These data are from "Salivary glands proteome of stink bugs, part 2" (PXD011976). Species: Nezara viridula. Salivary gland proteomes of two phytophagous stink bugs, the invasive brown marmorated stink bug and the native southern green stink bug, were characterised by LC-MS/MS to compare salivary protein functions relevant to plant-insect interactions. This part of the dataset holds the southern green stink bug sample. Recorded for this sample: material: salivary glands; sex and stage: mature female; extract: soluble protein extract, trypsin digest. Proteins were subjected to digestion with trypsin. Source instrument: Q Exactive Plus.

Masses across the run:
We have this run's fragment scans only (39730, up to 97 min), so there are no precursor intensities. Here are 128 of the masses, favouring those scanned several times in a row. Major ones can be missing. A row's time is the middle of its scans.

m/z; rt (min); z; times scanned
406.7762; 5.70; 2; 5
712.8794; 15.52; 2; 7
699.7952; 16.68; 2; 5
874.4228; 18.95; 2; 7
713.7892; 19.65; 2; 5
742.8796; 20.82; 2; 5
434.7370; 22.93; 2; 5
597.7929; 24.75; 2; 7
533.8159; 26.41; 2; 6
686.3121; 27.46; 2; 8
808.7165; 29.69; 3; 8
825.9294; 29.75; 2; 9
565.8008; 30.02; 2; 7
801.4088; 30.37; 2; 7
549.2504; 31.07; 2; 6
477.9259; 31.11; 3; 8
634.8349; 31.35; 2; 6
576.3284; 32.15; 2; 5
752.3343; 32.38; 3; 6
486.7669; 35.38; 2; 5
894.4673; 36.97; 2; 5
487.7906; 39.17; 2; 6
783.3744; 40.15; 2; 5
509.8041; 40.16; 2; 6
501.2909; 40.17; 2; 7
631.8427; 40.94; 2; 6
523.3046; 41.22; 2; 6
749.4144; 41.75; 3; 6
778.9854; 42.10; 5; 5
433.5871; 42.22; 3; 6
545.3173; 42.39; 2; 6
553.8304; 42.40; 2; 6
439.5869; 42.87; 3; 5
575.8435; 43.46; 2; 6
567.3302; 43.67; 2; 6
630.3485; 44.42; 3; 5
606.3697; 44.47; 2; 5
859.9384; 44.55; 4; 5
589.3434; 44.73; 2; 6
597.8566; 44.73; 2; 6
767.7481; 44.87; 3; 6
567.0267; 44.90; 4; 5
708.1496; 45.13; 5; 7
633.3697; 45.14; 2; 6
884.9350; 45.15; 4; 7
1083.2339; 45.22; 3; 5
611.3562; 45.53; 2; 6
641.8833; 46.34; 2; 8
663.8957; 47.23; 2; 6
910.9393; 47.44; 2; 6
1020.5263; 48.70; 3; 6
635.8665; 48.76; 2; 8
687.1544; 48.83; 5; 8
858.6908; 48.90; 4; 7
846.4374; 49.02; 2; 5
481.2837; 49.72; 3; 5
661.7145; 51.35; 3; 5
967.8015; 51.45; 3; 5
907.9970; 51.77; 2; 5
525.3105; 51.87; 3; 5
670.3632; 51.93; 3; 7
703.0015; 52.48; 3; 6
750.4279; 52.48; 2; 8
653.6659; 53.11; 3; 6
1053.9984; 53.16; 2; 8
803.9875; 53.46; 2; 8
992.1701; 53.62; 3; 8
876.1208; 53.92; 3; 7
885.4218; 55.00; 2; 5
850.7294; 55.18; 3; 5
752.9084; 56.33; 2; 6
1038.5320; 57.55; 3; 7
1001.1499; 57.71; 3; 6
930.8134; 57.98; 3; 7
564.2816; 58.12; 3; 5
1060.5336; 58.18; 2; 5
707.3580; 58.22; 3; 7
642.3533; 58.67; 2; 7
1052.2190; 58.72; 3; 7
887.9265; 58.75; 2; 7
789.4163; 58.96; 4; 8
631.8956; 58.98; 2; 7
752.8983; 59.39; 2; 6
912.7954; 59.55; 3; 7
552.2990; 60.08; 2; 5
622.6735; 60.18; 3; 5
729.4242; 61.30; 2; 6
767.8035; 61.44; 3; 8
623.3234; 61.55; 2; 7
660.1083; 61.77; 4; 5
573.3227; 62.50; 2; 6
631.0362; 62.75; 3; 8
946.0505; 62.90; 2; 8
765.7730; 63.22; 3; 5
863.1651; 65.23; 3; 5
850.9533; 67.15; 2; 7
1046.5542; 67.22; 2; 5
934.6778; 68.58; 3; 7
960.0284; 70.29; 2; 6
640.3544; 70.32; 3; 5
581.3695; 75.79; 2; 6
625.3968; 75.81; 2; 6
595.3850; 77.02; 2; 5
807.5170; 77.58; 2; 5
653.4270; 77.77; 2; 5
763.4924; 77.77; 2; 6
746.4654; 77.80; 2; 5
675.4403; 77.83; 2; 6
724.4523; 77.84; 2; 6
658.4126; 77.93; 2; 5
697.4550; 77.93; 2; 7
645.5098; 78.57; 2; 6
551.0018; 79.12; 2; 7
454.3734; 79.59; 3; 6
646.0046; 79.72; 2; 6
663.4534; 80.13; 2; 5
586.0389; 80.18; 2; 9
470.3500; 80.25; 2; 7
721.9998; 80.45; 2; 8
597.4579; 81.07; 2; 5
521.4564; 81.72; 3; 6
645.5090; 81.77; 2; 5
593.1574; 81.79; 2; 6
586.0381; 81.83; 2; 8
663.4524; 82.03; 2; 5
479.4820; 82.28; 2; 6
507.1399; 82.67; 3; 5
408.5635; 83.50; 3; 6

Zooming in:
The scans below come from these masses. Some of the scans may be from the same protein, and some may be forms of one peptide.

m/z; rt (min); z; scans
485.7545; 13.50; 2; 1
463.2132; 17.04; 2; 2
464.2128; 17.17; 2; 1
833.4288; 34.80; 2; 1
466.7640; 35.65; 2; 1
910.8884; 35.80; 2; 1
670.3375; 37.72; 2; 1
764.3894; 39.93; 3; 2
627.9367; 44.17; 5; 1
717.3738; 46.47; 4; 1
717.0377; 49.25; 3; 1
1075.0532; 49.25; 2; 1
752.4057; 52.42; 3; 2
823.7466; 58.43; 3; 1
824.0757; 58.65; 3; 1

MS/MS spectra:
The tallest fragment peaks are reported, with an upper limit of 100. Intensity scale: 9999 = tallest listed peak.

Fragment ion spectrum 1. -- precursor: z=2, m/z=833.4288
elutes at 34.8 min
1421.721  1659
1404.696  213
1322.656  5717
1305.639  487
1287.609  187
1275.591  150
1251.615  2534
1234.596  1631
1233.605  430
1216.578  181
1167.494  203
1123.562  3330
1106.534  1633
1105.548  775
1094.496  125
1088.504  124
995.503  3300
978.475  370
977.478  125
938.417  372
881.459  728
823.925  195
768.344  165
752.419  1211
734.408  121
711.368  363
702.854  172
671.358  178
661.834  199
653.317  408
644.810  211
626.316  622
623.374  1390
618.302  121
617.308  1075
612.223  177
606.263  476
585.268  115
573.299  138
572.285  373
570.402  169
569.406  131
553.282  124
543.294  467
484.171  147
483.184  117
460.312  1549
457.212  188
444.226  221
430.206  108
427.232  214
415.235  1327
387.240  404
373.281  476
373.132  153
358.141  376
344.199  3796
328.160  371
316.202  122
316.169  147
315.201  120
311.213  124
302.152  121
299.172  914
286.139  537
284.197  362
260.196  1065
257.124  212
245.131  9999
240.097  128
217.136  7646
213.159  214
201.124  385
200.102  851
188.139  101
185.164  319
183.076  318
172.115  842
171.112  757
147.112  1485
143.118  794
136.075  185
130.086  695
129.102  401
Explained peaks: y1 +K (147.112) | y2 +I (260.196) | y3 +L (373.281) | y4 +S (460.312) | y5 +Y (623.374) | y6 +E (752.419) | y7 +E (881.459) | y8 +N (995.503) | y9 +Q (1123.562) | y10 +Q (1251.615) | y10++ (626.316) | y11 +A (1322.656) | y11++ (661.834) | y12 +V (1421.721) | y12++ (711.368) | b2 +ML (245.131) | b3 +V (344.199) | b4 +A (415.235) | b5 +Q (543.294) | b6 +Q (671.358) | y1-H2O (129.102) | y1-NH3 (130.086) | y6-H2O (734.408) | y8-NH3 (978.475) | y9-H2O (1105.548) | y9-NH3 (1106.534) | y9-H2O++ (553.282) | y10-H2O (1233.605) | y10-NH3 (1234.596) | y10-H2O++ (617.308) | y11-NH3 (1305.639) | y11-NH3++ (653.317) | y12-NH3 (1404.696) | y12-NH3++ (702.854) | a2 (217.136) | a3 (316.202) | a4 (387.240) | VA-CO internal (143.118) | VA internal (171.112) | LV-CO internal (185.164) | AQ internal (200.102) | SL internal (201.124) | LV internal (213.159) | QQ internal (257.124) | LVA internal (284.197) | VAQ internal (299.172) | AQQ internal (328.160) | NEE internal (373.132) | VAQQ internal (427.232) | immonium Y (136.075)
Suggested sequence: MLVAQQNEEYSLIK (99%)

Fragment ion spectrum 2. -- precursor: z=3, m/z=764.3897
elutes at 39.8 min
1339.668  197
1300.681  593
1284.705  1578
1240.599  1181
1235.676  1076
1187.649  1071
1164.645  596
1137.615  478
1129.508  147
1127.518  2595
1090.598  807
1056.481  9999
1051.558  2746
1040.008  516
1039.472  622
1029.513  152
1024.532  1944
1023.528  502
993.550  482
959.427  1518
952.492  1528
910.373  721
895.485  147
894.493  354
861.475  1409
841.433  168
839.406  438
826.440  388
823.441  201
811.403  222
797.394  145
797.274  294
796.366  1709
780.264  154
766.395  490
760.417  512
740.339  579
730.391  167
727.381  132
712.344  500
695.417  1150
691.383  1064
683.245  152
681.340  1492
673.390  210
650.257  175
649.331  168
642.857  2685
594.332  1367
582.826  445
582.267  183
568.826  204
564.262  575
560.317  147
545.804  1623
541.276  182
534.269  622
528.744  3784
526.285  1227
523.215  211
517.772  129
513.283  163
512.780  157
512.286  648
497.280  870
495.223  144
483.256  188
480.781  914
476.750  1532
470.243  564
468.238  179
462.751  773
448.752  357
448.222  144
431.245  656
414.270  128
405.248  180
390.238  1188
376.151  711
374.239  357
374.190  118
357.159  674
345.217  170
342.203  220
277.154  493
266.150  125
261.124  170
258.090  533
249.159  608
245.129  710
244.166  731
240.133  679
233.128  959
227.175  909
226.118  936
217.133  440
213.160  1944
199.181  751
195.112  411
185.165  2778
Explained peaks: y3 +NIK (374.239) | y4 +C(cam) (534.269) | y5 +F (681.340) | y6 +D (796.366) | y7 +Y (959.427) | y8 +P (1056.481) | y8++ (528.744) | y9 +A (1127.518) | y9++ (564.262) | y10 +L (1240.599) | y11 +V (1339.668) | y17++ (1040.008) | b2 +LV (213.160) | b3 +E (342.203) | b8 (952.492) | b8++ (476.750) | b9 +V (1051.558) | b9++ (526.285) | b10 +L (1164.645) | b10++ (582.826) | b11 +A (1235.676) | b8-NH3++ (468.238) | b9-NH3++ (517.772) | a2 (185.165) | PQ internal (226.118) | PY-CO internal (233.128) | PC(cam) internal (258.090) | PY internal (261.124) | PC(cam)V internal (357.159) | PYD internal (376.151) | PC(cam)VL internal (470.243) | EKPQ internal (483.256) | PYDF internal (523.215) | PC(cam)VLA internal (541.276) | PQPC(cam)V internal (582.267) | PYDFC(cam) internal (683.245)
Suggested sequence: LVEKPQPC(cam)VLAPYDFC(cam)NIK (99%)
Probable second peptide in the scan: LLYIYTSGTTGLPK (2+), giving b2 (227.175) | y2 (244.166) | b3 (390.238) | y4 (414.270) | y7 (673.390) | y8 (760.417) | y10 (1024.532) | y11 (1137.615) | y12 (1300.681)

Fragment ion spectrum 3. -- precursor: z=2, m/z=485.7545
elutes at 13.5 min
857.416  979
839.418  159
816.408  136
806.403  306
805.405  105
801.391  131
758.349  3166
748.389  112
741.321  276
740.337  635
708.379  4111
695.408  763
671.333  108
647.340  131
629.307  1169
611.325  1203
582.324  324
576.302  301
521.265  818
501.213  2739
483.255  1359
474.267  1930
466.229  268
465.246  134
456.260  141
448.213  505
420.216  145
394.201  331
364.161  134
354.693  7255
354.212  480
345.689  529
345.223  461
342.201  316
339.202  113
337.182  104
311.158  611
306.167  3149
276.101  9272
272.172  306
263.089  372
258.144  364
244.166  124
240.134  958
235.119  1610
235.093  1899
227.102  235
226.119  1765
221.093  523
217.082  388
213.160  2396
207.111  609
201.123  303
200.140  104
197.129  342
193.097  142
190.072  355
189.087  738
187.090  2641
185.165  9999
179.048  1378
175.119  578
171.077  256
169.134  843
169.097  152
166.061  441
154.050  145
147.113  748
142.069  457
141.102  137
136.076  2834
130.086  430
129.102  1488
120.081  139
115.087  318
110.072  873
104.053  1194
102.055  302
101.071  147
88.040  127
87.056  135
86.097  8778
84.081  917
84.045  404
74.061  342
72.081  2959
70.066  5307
Explained peaks: y1 +C(cam) (179.048) | y2 +P (276.101) | y4 +PQ (501.213) | y5 +K (629.307) | y6 +E (758.349) | y7 +V (857.416) | b2 +LV (213.160) | b3 +E (342.201) | b6 +KPQ (695.408) | y6-H2O (740.337) | y6-NH3 (741.321) | b6-H2O++ (339.202) | a2 (185.165) | PQ internal (226.119) | EK-H2O internal (240.134) | EK internal (258.144) | KPQ internal (354.212) | EKPQ internal (483.255) | immonium P (70.066) | immonium V (72.081) | immonium E-H2O (84.045) | immonium K-NH3 (84.081) | immonium L/I (86.097) | immonium Q (101.071) | immonium E (102.055)
Suggested sequence: LVEKPQPC(cam) (99%)

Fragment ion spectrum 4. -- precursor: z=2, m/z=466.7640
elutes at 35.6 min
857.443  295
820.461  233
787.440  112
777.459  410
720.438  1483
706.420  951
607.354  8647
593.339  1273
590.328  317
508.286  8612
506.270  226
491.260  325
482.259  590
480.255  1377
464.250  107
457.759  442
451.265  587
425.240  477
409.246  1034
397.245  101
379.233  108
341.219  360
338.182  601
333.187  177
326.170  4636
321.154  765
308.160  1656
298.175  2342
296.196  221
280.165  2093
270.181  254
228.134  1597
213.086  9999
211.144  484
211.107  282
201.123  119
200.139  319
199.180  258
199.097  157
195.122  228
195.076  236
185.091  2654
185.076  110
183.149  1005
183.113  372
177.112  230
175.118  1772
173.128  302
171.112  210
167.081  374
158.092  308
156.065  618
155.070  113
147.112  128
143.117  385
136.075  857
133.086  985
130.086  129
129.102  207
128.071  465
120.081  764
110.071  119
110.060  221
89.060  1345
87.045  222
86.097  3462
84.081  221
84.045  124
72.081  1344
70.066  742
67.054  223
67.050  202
Explained peaks: none
Suggested sequence: no peptide assigned

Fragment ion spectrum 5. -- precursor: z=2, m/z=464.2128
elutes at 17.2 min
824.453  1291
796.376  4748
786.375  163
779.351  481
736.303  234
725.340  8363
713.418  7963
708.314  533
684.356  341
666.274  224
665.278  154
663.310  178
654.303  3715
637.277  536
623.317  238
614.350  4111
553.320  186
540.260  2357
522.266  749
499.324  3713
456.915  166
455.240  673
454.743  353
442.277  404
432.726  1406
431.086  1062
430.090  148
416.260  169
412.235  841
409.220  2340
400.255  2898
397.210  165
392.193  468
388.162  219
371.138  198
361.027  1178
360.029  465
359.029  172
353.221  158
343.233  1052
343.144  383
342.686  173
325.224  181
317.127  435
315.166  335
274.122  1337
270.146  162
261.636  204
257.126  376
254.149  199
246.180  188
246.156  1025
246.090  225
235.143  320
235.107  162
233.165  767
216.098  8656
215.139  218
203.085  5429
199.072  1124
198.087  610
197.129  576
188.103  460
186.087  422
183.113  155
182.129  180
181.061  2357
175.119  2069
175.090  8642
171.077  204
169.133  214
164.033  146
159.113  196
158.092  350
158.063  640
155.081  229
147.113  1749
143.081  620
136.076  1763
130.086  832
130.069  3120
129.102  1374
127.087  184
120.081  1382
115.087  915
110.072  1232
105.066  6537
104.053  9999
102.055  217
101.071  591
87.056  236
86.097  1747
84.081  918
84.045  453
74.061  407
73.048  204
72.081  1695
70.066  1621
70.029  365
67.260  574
Explained peaks: y1 +R (175.119) | y2 +A (246.156) | y3 +Y (409.220) | y4 +M (540.260) | y5 +N (654.303) | y6 +A (725.340) | y7 +A (796.376) | b2 +MA (203.085) | b3 +A (274.122) | b4 +N (388.162) | y1-NH3 (158.092) | y3-NH3 (392.193) | y5-NH3 (637.277) | y6-NH3 (708.314) | y7-NH3 (779.351) | b4-NH3 (371.138) | a2 (175.090) | AA-CO internal (115.087) | AA internal (143.081) | AN internal (186.087) | YA internal (235.107) | NM internal (246.090) | AAN internal (257.126) | ANM internal (317.127) | immonium N (87.056) | immonium M (104.053) | immonium Y (136.076)
Suggested sequence: MAANMYAR (99%)

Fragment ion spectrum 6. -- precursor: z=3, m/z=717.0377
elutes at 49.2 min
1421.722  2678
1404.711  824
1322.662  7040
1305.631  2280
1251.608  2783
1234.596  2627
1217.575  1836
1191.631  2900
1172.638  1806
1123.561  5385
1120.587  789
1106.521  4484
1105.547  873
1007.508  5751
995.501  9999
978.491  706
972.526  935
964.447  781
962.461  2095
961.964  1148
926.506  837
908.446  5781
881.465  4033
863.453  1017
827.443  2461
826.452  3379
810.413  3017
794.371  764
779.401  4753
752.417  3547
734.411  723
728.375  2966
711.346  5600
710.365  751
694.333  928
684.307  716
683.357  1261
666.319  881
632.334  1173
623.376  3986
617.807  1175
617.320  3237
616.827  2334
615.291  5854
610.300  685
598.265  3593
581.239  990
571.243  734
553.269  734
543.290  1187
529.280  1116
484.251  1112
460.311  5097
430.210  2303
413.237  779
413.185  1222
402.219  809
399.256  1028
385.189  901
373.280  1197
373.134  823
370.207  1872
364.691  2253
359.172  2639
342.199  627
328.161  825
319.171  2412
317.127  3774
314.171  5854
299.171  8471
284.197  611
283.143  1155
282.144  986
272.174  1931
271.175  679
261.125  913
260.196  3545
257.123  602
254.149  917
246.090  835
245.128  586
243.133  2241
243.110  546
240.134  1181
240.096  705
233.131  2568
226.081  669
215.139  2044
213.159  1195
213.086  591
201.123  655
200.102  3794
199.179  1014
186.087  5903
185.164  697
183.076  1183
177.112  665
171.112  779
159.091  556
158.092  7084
Compared with scan 1, the neutral mass is about 483.25 Da heavier. The peaks in common include that scan's y5, y6, y7, y8, y9, y10, y11 and y12. Shifted by that mass: that scan's b2 to 728.375 (b7 here), b3 to 827.443 (b8 here).
Explained peaks: y2 +IK (260.196) | y3 +L (373.280) | y4 +S (460.311) | y5 +Y (623.376) | y6 +E (752.417) | y7 +E (881.465) | y8 +N (995.501) | y9 +Q (1123.561) | y10 +Q (1251.608) | y11 +A (1322.662) | y12 +V (1421.722) | b2 +NA (186.087) | b3 +L (299.171) | b4 +A (370.207) | b5 +N (484.251) | b6 +M (615.291) | b7 +L (728.375) | b8 +V (827.443) | y6-H2O (734.411) | y7-H2O (863.453) | y9-H2O (1105.547) | y10-NH3 (1234.596) | y11-NH3 (1305.631) | y12-NH3 (1404.711) | b3-NH3 (282.144) | b6-NH3 (598.265) | b7-H2O (710.365) | b7-NH3 (711.346) | b8-NH3 (810.413) | a2 (158.092) | a3 (271.175) | VA internal (171.112) | LV-CO internal (185.164) | AQ internal (200.102) | SL internal (201.123) | LV internal (213.159) | QN internal (243.110) | NM internal (246.090) | QQ internal (257.123) | LVA internal (284.197) | ANM internal (317.127) | AQQ internal (328.161) | NML internal (359.172) | NEE internal (373.134) | LANM internal (430.210)
Suggested sequence: NALANMLVAQQNEEYSLIK (99%)

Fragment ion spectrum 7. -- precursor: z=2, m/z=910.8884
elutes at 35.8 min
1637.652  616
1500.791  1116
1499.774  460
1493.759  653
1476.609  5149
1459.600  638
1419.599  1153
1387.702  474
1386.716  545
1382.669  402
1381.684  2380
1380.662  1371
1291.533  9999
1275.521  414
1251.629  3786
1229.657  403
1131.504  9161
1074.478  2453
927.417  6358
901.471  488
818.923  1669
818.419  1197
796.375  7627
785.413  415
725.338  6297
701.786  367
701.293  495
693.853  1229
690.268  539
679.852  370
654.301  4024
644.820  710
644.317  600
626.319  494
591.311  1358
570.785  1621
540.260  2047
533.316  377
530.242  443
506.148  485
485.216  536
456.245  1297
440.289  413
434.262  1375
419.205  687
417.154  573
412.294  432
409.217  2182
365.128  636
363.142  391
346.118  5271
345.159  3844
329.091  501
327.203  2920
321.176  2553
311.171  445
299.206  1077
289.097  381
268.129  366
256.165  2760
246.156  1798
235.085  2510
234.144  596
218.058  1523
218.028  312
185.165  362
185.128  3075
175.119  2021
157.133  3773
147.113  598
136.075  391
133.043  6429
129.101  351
Relative to scan 5, the neutral mass is about 893.35 Da heavier. Shared peaks include that scan's y1, y2, y3, y4, y5, y6 and y7.
Explained peaks: y1 +R (175.119) | y2 +A (246.156) | y3 +Y (409.217) | y4 +M (540.260) | y5 +N (654.301) | y6 +A (725.338) | y7 +A (796.375) | y8 +M (927.417) | y9 +F (1074.478) | y10 +G (1131.504) | y11 +C(cam) (1291.533) | y12 +Q (1419.599) | y13 +G (1476.609) | b2 +AL (185.128) | b3 +C(cam) (345.159) | b5 +GQ (530.242) | b6 +C(cam) (690.268) | y12-NH3++ (701.786) | y13-NH3 (1459.600) | a2 (157.133) | C(cam)G internal (218.058) | QC(cam) internal (289.097) | C(cam)GQ internal (346.118) | C(cam)GF internal (365.128) | C(cam)GQC(cam) internal (506.148) | immonium C(cam) (133.043) | immonium Y (136.075)
Suggested sequence: ALC(cam)GQC(cam)GFMAANMYAR (99%)

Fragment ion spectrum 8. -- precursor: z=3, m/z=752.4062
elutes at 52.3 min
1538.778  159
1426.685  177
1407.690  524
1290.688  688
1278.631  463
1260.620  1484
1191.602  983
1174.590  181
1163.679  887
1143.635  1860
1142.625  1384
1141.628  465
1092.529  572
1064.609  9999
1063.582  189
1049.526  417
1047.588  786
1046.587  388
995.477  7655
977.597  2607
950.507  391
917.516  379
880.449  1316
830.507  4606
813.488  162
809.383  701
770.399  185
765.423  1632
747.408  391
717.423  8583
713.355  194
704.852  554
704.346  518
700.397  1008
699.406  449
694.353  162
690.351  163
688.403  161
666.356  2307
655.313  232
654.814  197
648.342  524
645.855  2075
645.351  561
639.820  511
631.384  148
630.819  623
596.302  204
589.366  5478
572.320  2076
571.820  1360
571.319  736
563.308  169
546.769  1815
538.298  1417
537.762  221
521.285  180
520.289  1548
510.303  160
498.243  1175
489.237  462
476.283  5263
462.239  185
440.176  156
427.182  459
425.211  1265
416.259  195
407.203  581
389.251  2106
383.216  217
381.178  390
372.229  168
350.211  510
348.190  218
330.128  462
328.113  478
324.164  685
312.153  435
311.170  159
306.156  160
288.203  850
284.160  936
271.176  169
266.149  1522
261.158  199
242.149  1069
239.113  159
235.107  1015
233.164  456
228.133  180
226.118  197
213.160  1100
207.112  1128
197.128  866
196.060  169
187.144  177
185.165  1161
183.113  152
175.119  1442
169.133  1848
Explained peaks: y1 +R (175.119) | y2 +I (288.203) | y3 +T (389.251) | y4 +S (476.283) | y5 +L (589.366) | y6 +Q (717.423) | y7 +L (830.507) | y9 +SF (1064.609) | y10 +V (1163.679) | b3 +SVH (324.164) | b4 +T (425.211) | b5 +I (538.298) | b6 +Q (666.356) | b7 +V (765.423) | b7++ (383.216) | b8 +D (880.449) | b9 +D (995.477) | b9++ (498.243) | b10 +P (1092.529) | b10++ (546.769) | b11 +V (1191.602) | b11++ (596.302) | b12 +S (1278.631) | b12++ (639.820) | b13++ +F (713.355) | b14 +L (1538.778) | y2-NH3 (271.176) | y6-NH3 (700.397) | y6-H2O++ (350.211) | y7-NH3 (813.488) | y9-NH3 (1047.588) | b3-H2O (306.156) | b4-H2O (407.203) | b5-H2O (520.289) | b6-H2O (648.342) | b7-H2O (747.408) | b9-H2O++ (489.237) | b10-H2O++ (537.762) | b12-H2O (1260.620) | b12-H2O++ (630.819) | b13-H2O (1407.690) | b13-H2O++ (704.346) | a5 (510.303) | PV-CO internal (169.133) | PV internal (197.128) | SF-CO internal (207.112) | QV internal (228.133) | FL-CO internal (233.164) | SF internal (235.107) | HT internal (239.113) | IQ internal (242.149) | FL internal (261.158) | PVS-H2O internal (266.149) | PVS internal (284.160) | DPV internal (312.153) | DDP internal (328.113) | VDD internal (330.128) | SFL internal (348.190) | VDDP internal (427.182) | b13-H2O++ 13C (704.852)
Suggested sequence: SVHTIQVDDPVSFLQLSTIR (99%)

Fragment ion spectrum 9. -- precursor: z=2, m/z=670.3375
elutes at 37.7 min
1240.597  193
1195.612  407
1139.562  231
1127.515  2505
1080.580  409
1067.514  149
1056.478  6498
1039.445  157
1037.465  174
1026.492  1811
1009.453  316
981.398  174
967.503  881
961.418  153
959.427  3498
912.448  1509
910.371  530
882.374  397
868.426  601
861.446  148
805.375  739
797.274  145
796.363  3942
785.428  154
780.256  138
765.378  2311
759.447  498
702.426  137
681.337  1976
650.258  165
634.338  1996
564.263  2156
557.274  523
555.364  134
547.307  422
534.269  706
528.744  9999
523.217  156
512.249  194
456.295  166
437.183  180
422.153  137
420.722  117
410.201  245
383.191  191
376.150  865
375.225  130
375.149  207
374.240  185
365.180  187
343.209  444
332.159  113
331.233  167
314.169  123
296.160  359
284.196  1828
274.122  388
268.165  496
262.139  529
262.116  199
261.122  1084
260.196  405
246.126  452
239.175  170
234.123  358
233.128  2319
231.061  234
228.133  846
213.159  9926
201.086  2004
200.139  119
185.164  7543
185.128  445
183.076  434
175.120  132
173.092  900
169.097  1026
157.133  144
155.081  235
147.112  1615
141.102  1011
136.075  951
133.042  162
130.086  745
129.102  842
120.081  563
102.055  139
Relative to scan 2, this peptide measures about 951.49 Da lighter. The peaks in common include that scan's y5, y6, y7, y8, y8++, y9, y9++ and y10. Shifted by that mass: scan 2's b10 to 213.159 (b2 here), b11 to 284.196 (b3 here).
Explained peaks: y1 +K (147.112) | y2 +I (260.196) | y3 +N (374.240) | y4 +C(cam) (534.269) | y5 +F (681.337) | y6 +D (796.363) | y7 +Y (959.427) | y8 +P (1056.478) | y8++ (528.744) | y9 +A (1127.515) | y9++ (564.263) | y10 +L (1240.597) | b2 +VL (213.159) | b3 +A (284.196) | y1-H2O (129.102) | y1-NH3 (130.086) | y8-NH3 (1039.445) | a2 (185.164) | AP-CO internal (141.102) | LA-CO internal (157.133) | AP internal (169.097) | LA internal (185.128) | NI-CO internal (200.139) | NI internal (228.133) | PY-CO internal (233.128) | PY internal (261.122) | APY internal (332.159) | PYD internal (376.150) | PYDF internal (523.217) | immonium F (120.081) | immonium C(cam) (133.042) | immonium Y (136.075)
Suggested sequence: VLAPYDFC(cam)NIK (99%)

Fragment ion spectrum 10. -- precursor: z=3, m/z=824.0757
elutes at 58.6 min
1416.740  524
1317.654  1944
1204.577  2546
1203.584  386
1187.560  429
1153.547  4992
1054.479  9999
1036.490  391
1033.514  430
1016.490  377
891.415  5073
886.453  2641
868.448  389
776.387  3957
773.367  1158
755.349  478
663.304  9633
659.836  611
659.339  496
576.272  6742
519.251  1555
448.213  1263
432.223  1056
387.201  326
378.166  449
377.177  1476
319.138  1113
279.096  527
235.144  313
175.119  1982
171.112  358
Explained peaks: y1 +R (175.119) | y3 +SD (377.177) | y4 +A (448.213) | y5 +A (519.251) | y6 +G (576.272) | y7 +S (663.304) | y8 +I (776.387) | y9 +D (891.415) | y10 +Y (1054.479) | y11 +V (1153.547) | b2 +VA (171.112) | b8 (773.367) | b9 +I (886.453) | b10 +F (1033.514) | b12 +GN (1204.577) | b13 +I (1317.654) | b14 +V (1416.740) | b8-H2O (755.349) | b10-NH3 (1016.490) | b12-NH3 (1187.560) | YD internal (279.096) | FGN internal (319.138) | VYD internal (378.166) | IFGN internal (432.223)
Suggested sequence: VASTEN(deam)GIIFGNIVYDISGAASDR (90%)

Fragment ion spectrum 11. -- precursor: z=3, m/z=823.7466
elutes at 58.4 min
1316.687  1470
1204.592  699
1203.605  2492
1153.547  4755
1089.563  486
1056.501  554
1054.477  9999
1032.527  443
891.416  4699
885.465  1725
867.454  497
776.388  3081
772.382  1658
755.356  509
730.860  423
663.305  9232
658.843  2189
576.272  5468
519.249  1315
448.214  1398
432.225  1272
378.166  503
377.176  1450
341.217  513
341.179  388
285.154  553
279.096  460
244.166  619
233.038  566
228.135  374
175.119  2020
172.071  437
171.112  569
Relative to scan 10, this peptide measures about 0.99 Da lighter. The peaks in common include that scan's y4, y5, y6, y7, y8, y9, y10 and y11. Moved by the same mass: that scan's b8 to 772.382, b9 to 885.465, b10 to 1032.527, b12 to 1203.605, b13 to 1316.687.
Explained peaks: y1 +R (175.119) | y3 +SD (377.176) | y4 +A (448.214) | y5 +A (519.249) | y6 +G (576.272) | y7 +S (663.305) | y8 +I (776.388) | y9 +D (891.416) | y10 +Y (1054.477) | y11 +V (1153.547) | b2 +VA (171.112) | b8 (772.382) | b9 +I (885.465) | b10 +F (1032.527) | b11 +G (1089.563) | b12 +N (1203.605) | b13 +I (1316.687) | b4-H2O (341.179) | b8-NH3 (755.356) | b9-H2O (867.454) | NG internal (172.071) | NI internal (228.135) | YD internal (279.096) | NGI internal (285.154) | VYD internal (378.166) | IFGN internal (432.225)
Suggested sequence: VASTENGIIFGNIVYDISGAASDR (99%)

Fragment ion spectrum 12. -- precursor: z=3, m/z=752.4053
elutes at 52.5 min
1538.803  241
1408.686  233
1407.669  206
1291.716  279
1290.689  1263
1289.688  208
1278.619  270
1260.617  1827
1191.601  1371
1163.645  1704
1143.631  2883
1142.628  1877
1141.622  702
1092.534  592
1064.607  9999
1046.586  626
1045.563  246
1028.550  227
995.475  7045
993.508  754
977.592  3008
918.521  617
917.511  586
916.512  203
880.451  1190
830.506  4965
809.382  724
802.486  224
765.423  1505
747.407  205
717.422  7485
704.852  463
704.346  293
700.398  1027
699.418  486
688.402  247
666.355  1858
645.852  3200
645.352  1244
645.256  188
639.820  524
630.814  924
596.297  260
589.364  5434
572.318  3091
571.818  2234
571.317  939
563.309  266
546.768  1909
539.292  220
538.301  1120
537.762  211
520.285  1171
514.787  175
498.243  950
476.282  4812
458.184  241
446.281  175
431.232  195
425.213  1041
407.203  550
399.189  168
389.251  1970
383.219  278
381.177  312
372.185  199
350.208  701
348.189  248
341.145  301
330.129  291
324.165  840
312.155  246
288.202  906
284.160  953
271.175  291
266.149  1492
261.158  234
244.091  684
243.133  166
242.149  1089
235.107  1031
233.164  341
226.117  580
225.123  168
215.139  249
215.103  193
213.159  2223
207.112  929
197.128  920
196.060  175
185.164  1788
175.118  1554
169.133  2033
The same precursor as scan 8 and at about the same time. Shared peaks include that scan's y1, y2, y3, y4, y5, y6, y7 and y9.
Explained peaks: y1 +R (175.118) | y2 +I (288.202) | y3 +T (389.251) | y4 +S (476.282) | y5 +L (589.364) | y6 +Q (717.422) | y7 +L (830.506) | y9 +SF (1064.607) | b3 +SVH (324.165) | b4 +T (425.213) | b5 +I (538.301) | b6 +Q (666.355) | b7 +V (765.423) | b7++ (383.219) | b8 +D (880.451) | b9 +D (995.475) | b9++ (498.243) | b10 +P (1092.534) | b10++ (546.768) | b11 +V (1191.601) | b11++ (596.297) | b12 +S (1278.619) | b12++ (639.820) | y2-NH3 (271.175) | y6-H2O (699.418) | y6-NH3 (700.398) | y6-H2O++ (350.208) | y9-H2O (1046.586) | b4-H2O (407.203) | b5-H2O (520.285) | b7-H2O (747.407) | b10-H2O++ (537.762) | b12-H2O (1260.617) | b12-H2O++ (630.814) | b13-NH3 (1408.686) | b13-H2O++ (704.346) | PV-CO internal (169.133) | PV internal (197.128) | SF-CO internal (207.112) | VD internal (215.103) | TI internal (215.139) | FL-CO internal (233.164) | SF internal (235.107) | IQ internal (242.149) | FL internal (261.158) | PVS-H2O internal (266.149) | PVS internal (284.160) | DPV internal (312.155) | VDD internal (330.129) | SFL internal (348.189) | DPVS internal (399.189) | QVDD internal (458.184) | b13-H2O++ 13C (704.852)
Suggested sequence: SVHTIQVDDPVSFLQLSTIR (99%)

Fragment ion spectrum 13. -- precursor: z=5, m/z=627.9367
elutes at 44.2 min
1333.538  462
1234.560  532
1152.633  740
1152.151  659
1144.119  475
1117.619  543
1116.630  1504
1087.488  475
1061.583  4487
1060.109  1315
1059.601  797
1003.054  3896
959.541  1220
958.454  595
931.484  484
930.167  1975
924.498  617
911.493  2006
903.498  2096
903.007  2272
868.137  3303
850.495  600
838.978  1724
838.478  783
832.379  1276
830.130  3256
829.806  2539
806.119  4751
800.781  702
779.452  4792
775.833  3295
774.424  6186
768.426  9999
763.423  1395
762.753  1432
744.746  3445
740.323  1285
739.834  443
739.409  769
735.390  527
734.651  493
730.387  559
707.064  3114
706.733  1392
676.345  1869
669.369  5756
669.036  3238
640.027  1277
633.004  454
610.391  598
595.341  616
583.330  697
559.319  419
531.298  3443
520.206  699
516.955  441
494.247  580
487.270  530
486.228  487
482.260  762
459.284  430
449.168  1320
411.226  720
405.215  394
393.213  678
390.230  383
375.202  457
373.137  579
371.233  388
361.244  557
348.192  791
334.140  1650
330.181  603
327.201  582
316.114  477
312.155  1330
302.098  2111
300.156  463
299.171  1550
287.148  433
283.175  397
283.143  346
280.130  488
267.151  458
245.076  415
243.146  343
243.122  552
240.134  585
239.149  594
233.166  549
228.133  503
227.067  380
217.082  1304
Explained peaks: y5 (583.330) | y7 +PV (779.452) | y7++ (390.230) | y8 +A (850.495) | y10 +PN (1061.583) | y10++ (531.298) | y11++ +K (595.341) | y14++ +PFN (774.424) | y15++ +K (838.478) | y15+++ (559.319) | y16++ +E (903.007) | y17++ +I (959.541) | y17+++ (640.027) | y18++ +S (1003.054) | y18+++ (669.036) | y19++ +L (1059.601) | y19+++ (706.733) | y20++ +N (1116.630) | y20+++ (744.746) | y21++ +A (1152.151) | y21+++ (768.426) | y22+++ +L (806.119) | y23+++ +A (829.806) | y24+++ +D (868.137) | y26+++ +GE (930.167) | b3 +SIF (348.192) | b4 +G (405.215) | b3-H2O (330.181) | ED-CO internal (217.082) | ED-H2O internal (227.067) | NL internal (228.133) | NK internal (243.146) | ED internal (245.076) | PNA internal (283.143) | LAN internal (299.171) | DAL internal (300.156) | GED internal (302.098) | EDA internal (316.114) | FGE internal (334.140) | GEDA internal (373.137) | FGED internal (449.168) | KPFN internal (487.270) | y18+++ 13C (669.369) | y19+++ 13C (707.064) | y19++ 13C (1060.109)
Suggested sequence: SIFGEDALANLSIEKPFNKPNAPVTGHIR (99%)

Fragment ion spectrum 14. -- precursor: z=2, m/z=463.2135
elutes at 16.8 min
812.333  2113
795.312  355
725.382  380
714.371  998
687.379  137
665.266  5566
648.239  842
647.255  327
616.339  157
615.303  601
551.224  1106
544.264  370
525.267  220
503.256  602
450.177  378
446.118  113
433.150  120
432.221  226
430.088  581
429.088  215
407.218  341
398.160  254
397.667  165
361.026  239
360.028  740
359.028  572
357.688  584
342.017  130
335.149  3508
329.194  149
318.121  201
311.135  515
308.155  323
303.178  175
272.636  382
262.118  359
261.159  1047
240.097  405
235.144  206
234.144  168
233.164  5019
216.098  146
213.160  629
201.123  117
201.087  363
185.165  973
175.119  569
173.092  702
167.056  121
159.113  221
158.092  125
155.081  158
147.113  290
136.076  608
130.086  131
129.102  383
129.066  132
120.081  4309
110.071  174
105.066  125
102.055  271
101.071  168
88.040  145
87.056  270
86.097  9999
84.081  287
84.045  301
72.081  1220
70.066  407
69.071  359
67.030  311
Explained peaks: y1 +R (175.119) | y2 +C(cam) (335.149) | y3 +D (450.177) | y4 +T (551.224) | y5 +N (665.266) | y6 +F (812.333) | b2 +IF (261.159) | y1-NH3 (158.092) | y2-NH3 (318.121) | y3-NH3 (433.150) | y5-H2O (647.255) | y5-NH3 (648.239) | y6-NH3 (795.312) | y6-H2O++ (397.667) | y6-NH3++ (398.160) | a2 (233.164) | NT internal (216.098) | FN internal (262.118) | immonium L/I (86.097) | immonium N (87.056) | immonium D (88.040) | immonium F (120.081)
Suggested sequence: IFNTDC(cam)R (99%)

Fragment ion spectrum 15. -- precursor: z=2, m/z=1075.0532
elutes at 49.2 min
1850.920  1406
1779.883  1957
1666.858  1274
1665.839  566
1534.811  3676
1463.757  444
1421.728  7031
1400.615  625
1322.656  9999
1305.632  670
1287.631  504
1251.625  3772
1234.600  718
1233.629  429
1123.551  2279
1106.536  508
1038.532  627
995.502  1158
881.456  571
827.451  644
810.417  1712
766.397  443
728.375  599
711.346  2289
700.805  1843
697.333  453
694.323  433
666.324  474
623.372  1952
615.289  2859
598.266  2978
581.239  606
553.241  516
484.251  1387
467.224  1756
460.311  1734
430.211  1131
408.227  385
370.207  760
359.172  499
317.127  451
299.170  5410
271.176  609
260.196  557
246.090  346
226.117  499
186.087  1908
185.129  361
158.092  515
The same neutral mass as scan 6, at another charge and at about the same time. The peaks in common include scan 6's y4, y5, y7, y8, y9, y10, y11 and y12.
Explained peaks: y2 +IK (260.196) | y4 +SL (460.311) | y5 +Y (623.372) | y7 +EE (881.456) | y8 +N (995.502) | y9 +Q (1123.551) | y10 +Q (1251.625) | y11 +A (1322.656) | y12 +V (1421.728) | y13 +L (1534.811) | y14 +M (1665.839) | y15 +N (1779.883) | y16 +A (1850.920) | b2 +NA (186.087) | b3 +L (299.170) | b4 +A (370.207) | b5 +N (484.251) | b6 +M (615.289) | b7 +L (728.375) | b8 +V (827.451) | y9-NH3 (1106.536) | y10-NH3 (1234.600) | y11-NH3 (1305.632) | b5-NH3 (467.224) | b6-NH3 (598.266) | b7-NH3 (711.346) | b8-NH3 (810.417) | a2 (158.092) | a3 (271.176) | AL internal (185.129) | NM internal (246.090) | ANM internal (317.127) | NML internal (359.172) | LANM internal (430.211)
Suggested sequence: NALANMLVAQQNEEYSLIK (99%)

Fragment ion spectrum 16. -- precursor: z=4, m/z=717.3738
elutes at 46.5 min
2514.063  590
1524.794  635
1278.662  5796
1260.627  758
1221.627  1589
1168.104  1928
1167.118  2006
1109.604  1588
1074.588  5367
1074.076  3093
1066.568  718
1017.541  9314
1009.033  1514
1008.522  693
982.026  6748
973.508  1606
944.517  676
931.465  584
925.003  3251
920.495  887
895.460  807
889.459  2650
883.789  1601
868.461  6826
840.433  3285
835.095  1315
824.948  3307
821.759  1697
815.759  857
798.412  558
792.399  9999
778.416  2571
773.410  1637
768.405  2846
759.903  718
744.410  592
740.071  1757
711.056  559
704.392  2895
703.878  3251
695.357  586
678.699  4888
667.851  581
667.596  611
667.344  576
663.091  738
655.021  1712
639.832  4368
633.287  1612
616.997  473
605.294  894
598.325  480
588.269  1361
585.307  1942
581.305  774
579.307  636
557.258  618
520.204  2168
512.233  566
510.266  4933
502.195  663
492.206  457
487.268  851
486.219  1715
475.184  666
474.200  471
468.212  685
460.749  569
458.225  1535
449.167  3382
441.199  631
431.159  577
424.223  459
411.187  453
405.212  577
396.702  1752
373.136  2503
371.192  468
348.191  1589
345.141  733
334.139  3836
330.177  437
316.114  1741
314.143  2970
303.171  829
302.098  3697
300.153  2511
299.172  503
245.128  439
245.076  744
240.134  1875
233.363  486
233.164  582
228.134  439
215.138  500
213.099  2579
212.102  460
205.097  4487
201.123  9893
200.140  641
Relative to scan 13, this peptide measures about 269.18 Da lighter. Recurring here: scan 13's b3 and b4. Moved by the same mass, divided by the ion's charge: scan 13's y5 to 314.143 (y3 here), y7 to 510.266 (y5 here), y8 to 581.305 (y6 here), y10 to 792.399 (y8 here), y10++ to 396.702 (y8++ here).
Explained peaks: y2 +GH (213.099) | y3 +T (314.143) | y5 +PV (510.266) | y6 +A (581.305) | y7 +N (695.357) | y8 +P (792.399) | y8++ (396.702) | y9 +K (920.495) | y9++ (460.749) | y12 +PFN (1278.662) | y12++ (639.832) | y13++ +K (703.878) | y14++ +E (768.405) | y15++ +I (824.948) | y16++ +S (868.461) | y16+++ (579.307) | y17++ +L (925.003) | y17+++ (616.997) | y18++ +N (982.026) | y18+++ (655.021) | y19++ +A (1017.541) | y19+++ (678.699) | y20++ +L (1074.076) | y21++ +A (1109.604) | y21+++ (740.071) | y22++ +D (1167.118) | y22+++ (778.416) | y24+++ +GE (840.433) | y25+++ +F (889.459) | y25++++ (667.344) | b2 +SI (201.123) | b3 +F (348.191) | b4 +G (405.212) | y18-NH3++ (973.508) | y19-NH3++ (1009.033) | b3-H2O (330.177) | NL-CO internal (200.140) | FG internal (205.097) | PN internal (212.102) | NL internal (228.134) | ED internal (245.076) | PF internal (245.128) | LAN internal (299.172) | DAL internal (300.153) | GED internal (302.098) | EDA internal (316.114) | FGE internal (334.139) | DALA internal (371.192) | GEDA internal (373.136) | FGED internal (449.167) | KPFN internal (487.268) | y25++++ 13C (667.596) | y25++++ 13C2 (667.851)
Suggested sequence: SIFGEDALANLSIEKPFNKPNAPVTGH (99%)

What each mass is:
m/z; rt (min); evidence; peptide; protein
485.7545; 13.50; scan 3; LVEKPQPC(cam); Coatomer subunit beta (A0A9P0ECI1)
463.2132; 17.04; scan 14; IFNTDC(cam)R; Coatomer subunit beta (A0A9P0ECI1)
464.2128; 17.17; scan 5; MAANMYAR; Coatomer subunit beta (A0A9P0ECI1)
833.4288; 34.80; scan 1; MLVAQQNEEYSLIK; Coatomer subunit beta (A0A9P0ECI1)
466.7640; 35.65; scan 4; unknown; -
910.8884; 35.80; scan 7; ALC(cam)GQC(cam)GFMAANMYAR; Coatomer subunit beta (A0A9P0ECI1)
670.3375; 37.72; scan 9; VLAPYDFC(cam)NIK; Coatomer subunit beta (A0A9P0ECI1)
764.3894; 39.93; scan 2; LVEKPQPC(cam)VLAPYDFC(cam)NIK; Coatomer subunit beta (A0A9P0ECI1)
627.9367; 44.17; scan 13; SIFGEDALANLSIEKPFNKPNAPVTGHIR; Coatomer subunit beta (A0A9P0ECI1)
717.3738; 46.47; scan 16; SIFGEDALANLSIEKPFNKPNAPVTGH; Coatomer subunit beta (A0A9P0ECI1)
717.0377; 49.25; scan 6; NALANMLVAQQNEEYSLIK; Coatomer subunit beta (A0A9P0ECI1)
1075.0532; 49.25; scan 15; NALANMLVAQQNEEYSLIK; Coatomer subunit beta (A0A9P0ECI1)
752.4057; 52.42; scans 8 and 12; SVHTIQVDDPVSFLQLSTIR; Coatomer subunit beta (A0A9P0ECI1)
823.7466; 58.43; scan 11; VASTENGIIFGNIVYDISGAASDR; Coatomer subunit beta (A0A9P0ECI1)
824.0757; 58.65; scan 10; VASTEN(deam)GIIFGNIVYDISGAASDR; Coatomer subunit beta (A0A9P0ECI1)

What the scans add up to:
- Scans 1, 2, 3, 5, 6, 7, 8, 9, 10, 11, 12, 13, 14, 15 and 16: 12 peptides of Coatomer subunit beta (NEZAVI_LOCUS3390, A0A9P0ECI1). These scans cover residues 627-652, 657-676, 768-786, 791-814 and 883-927 of its 955 residues.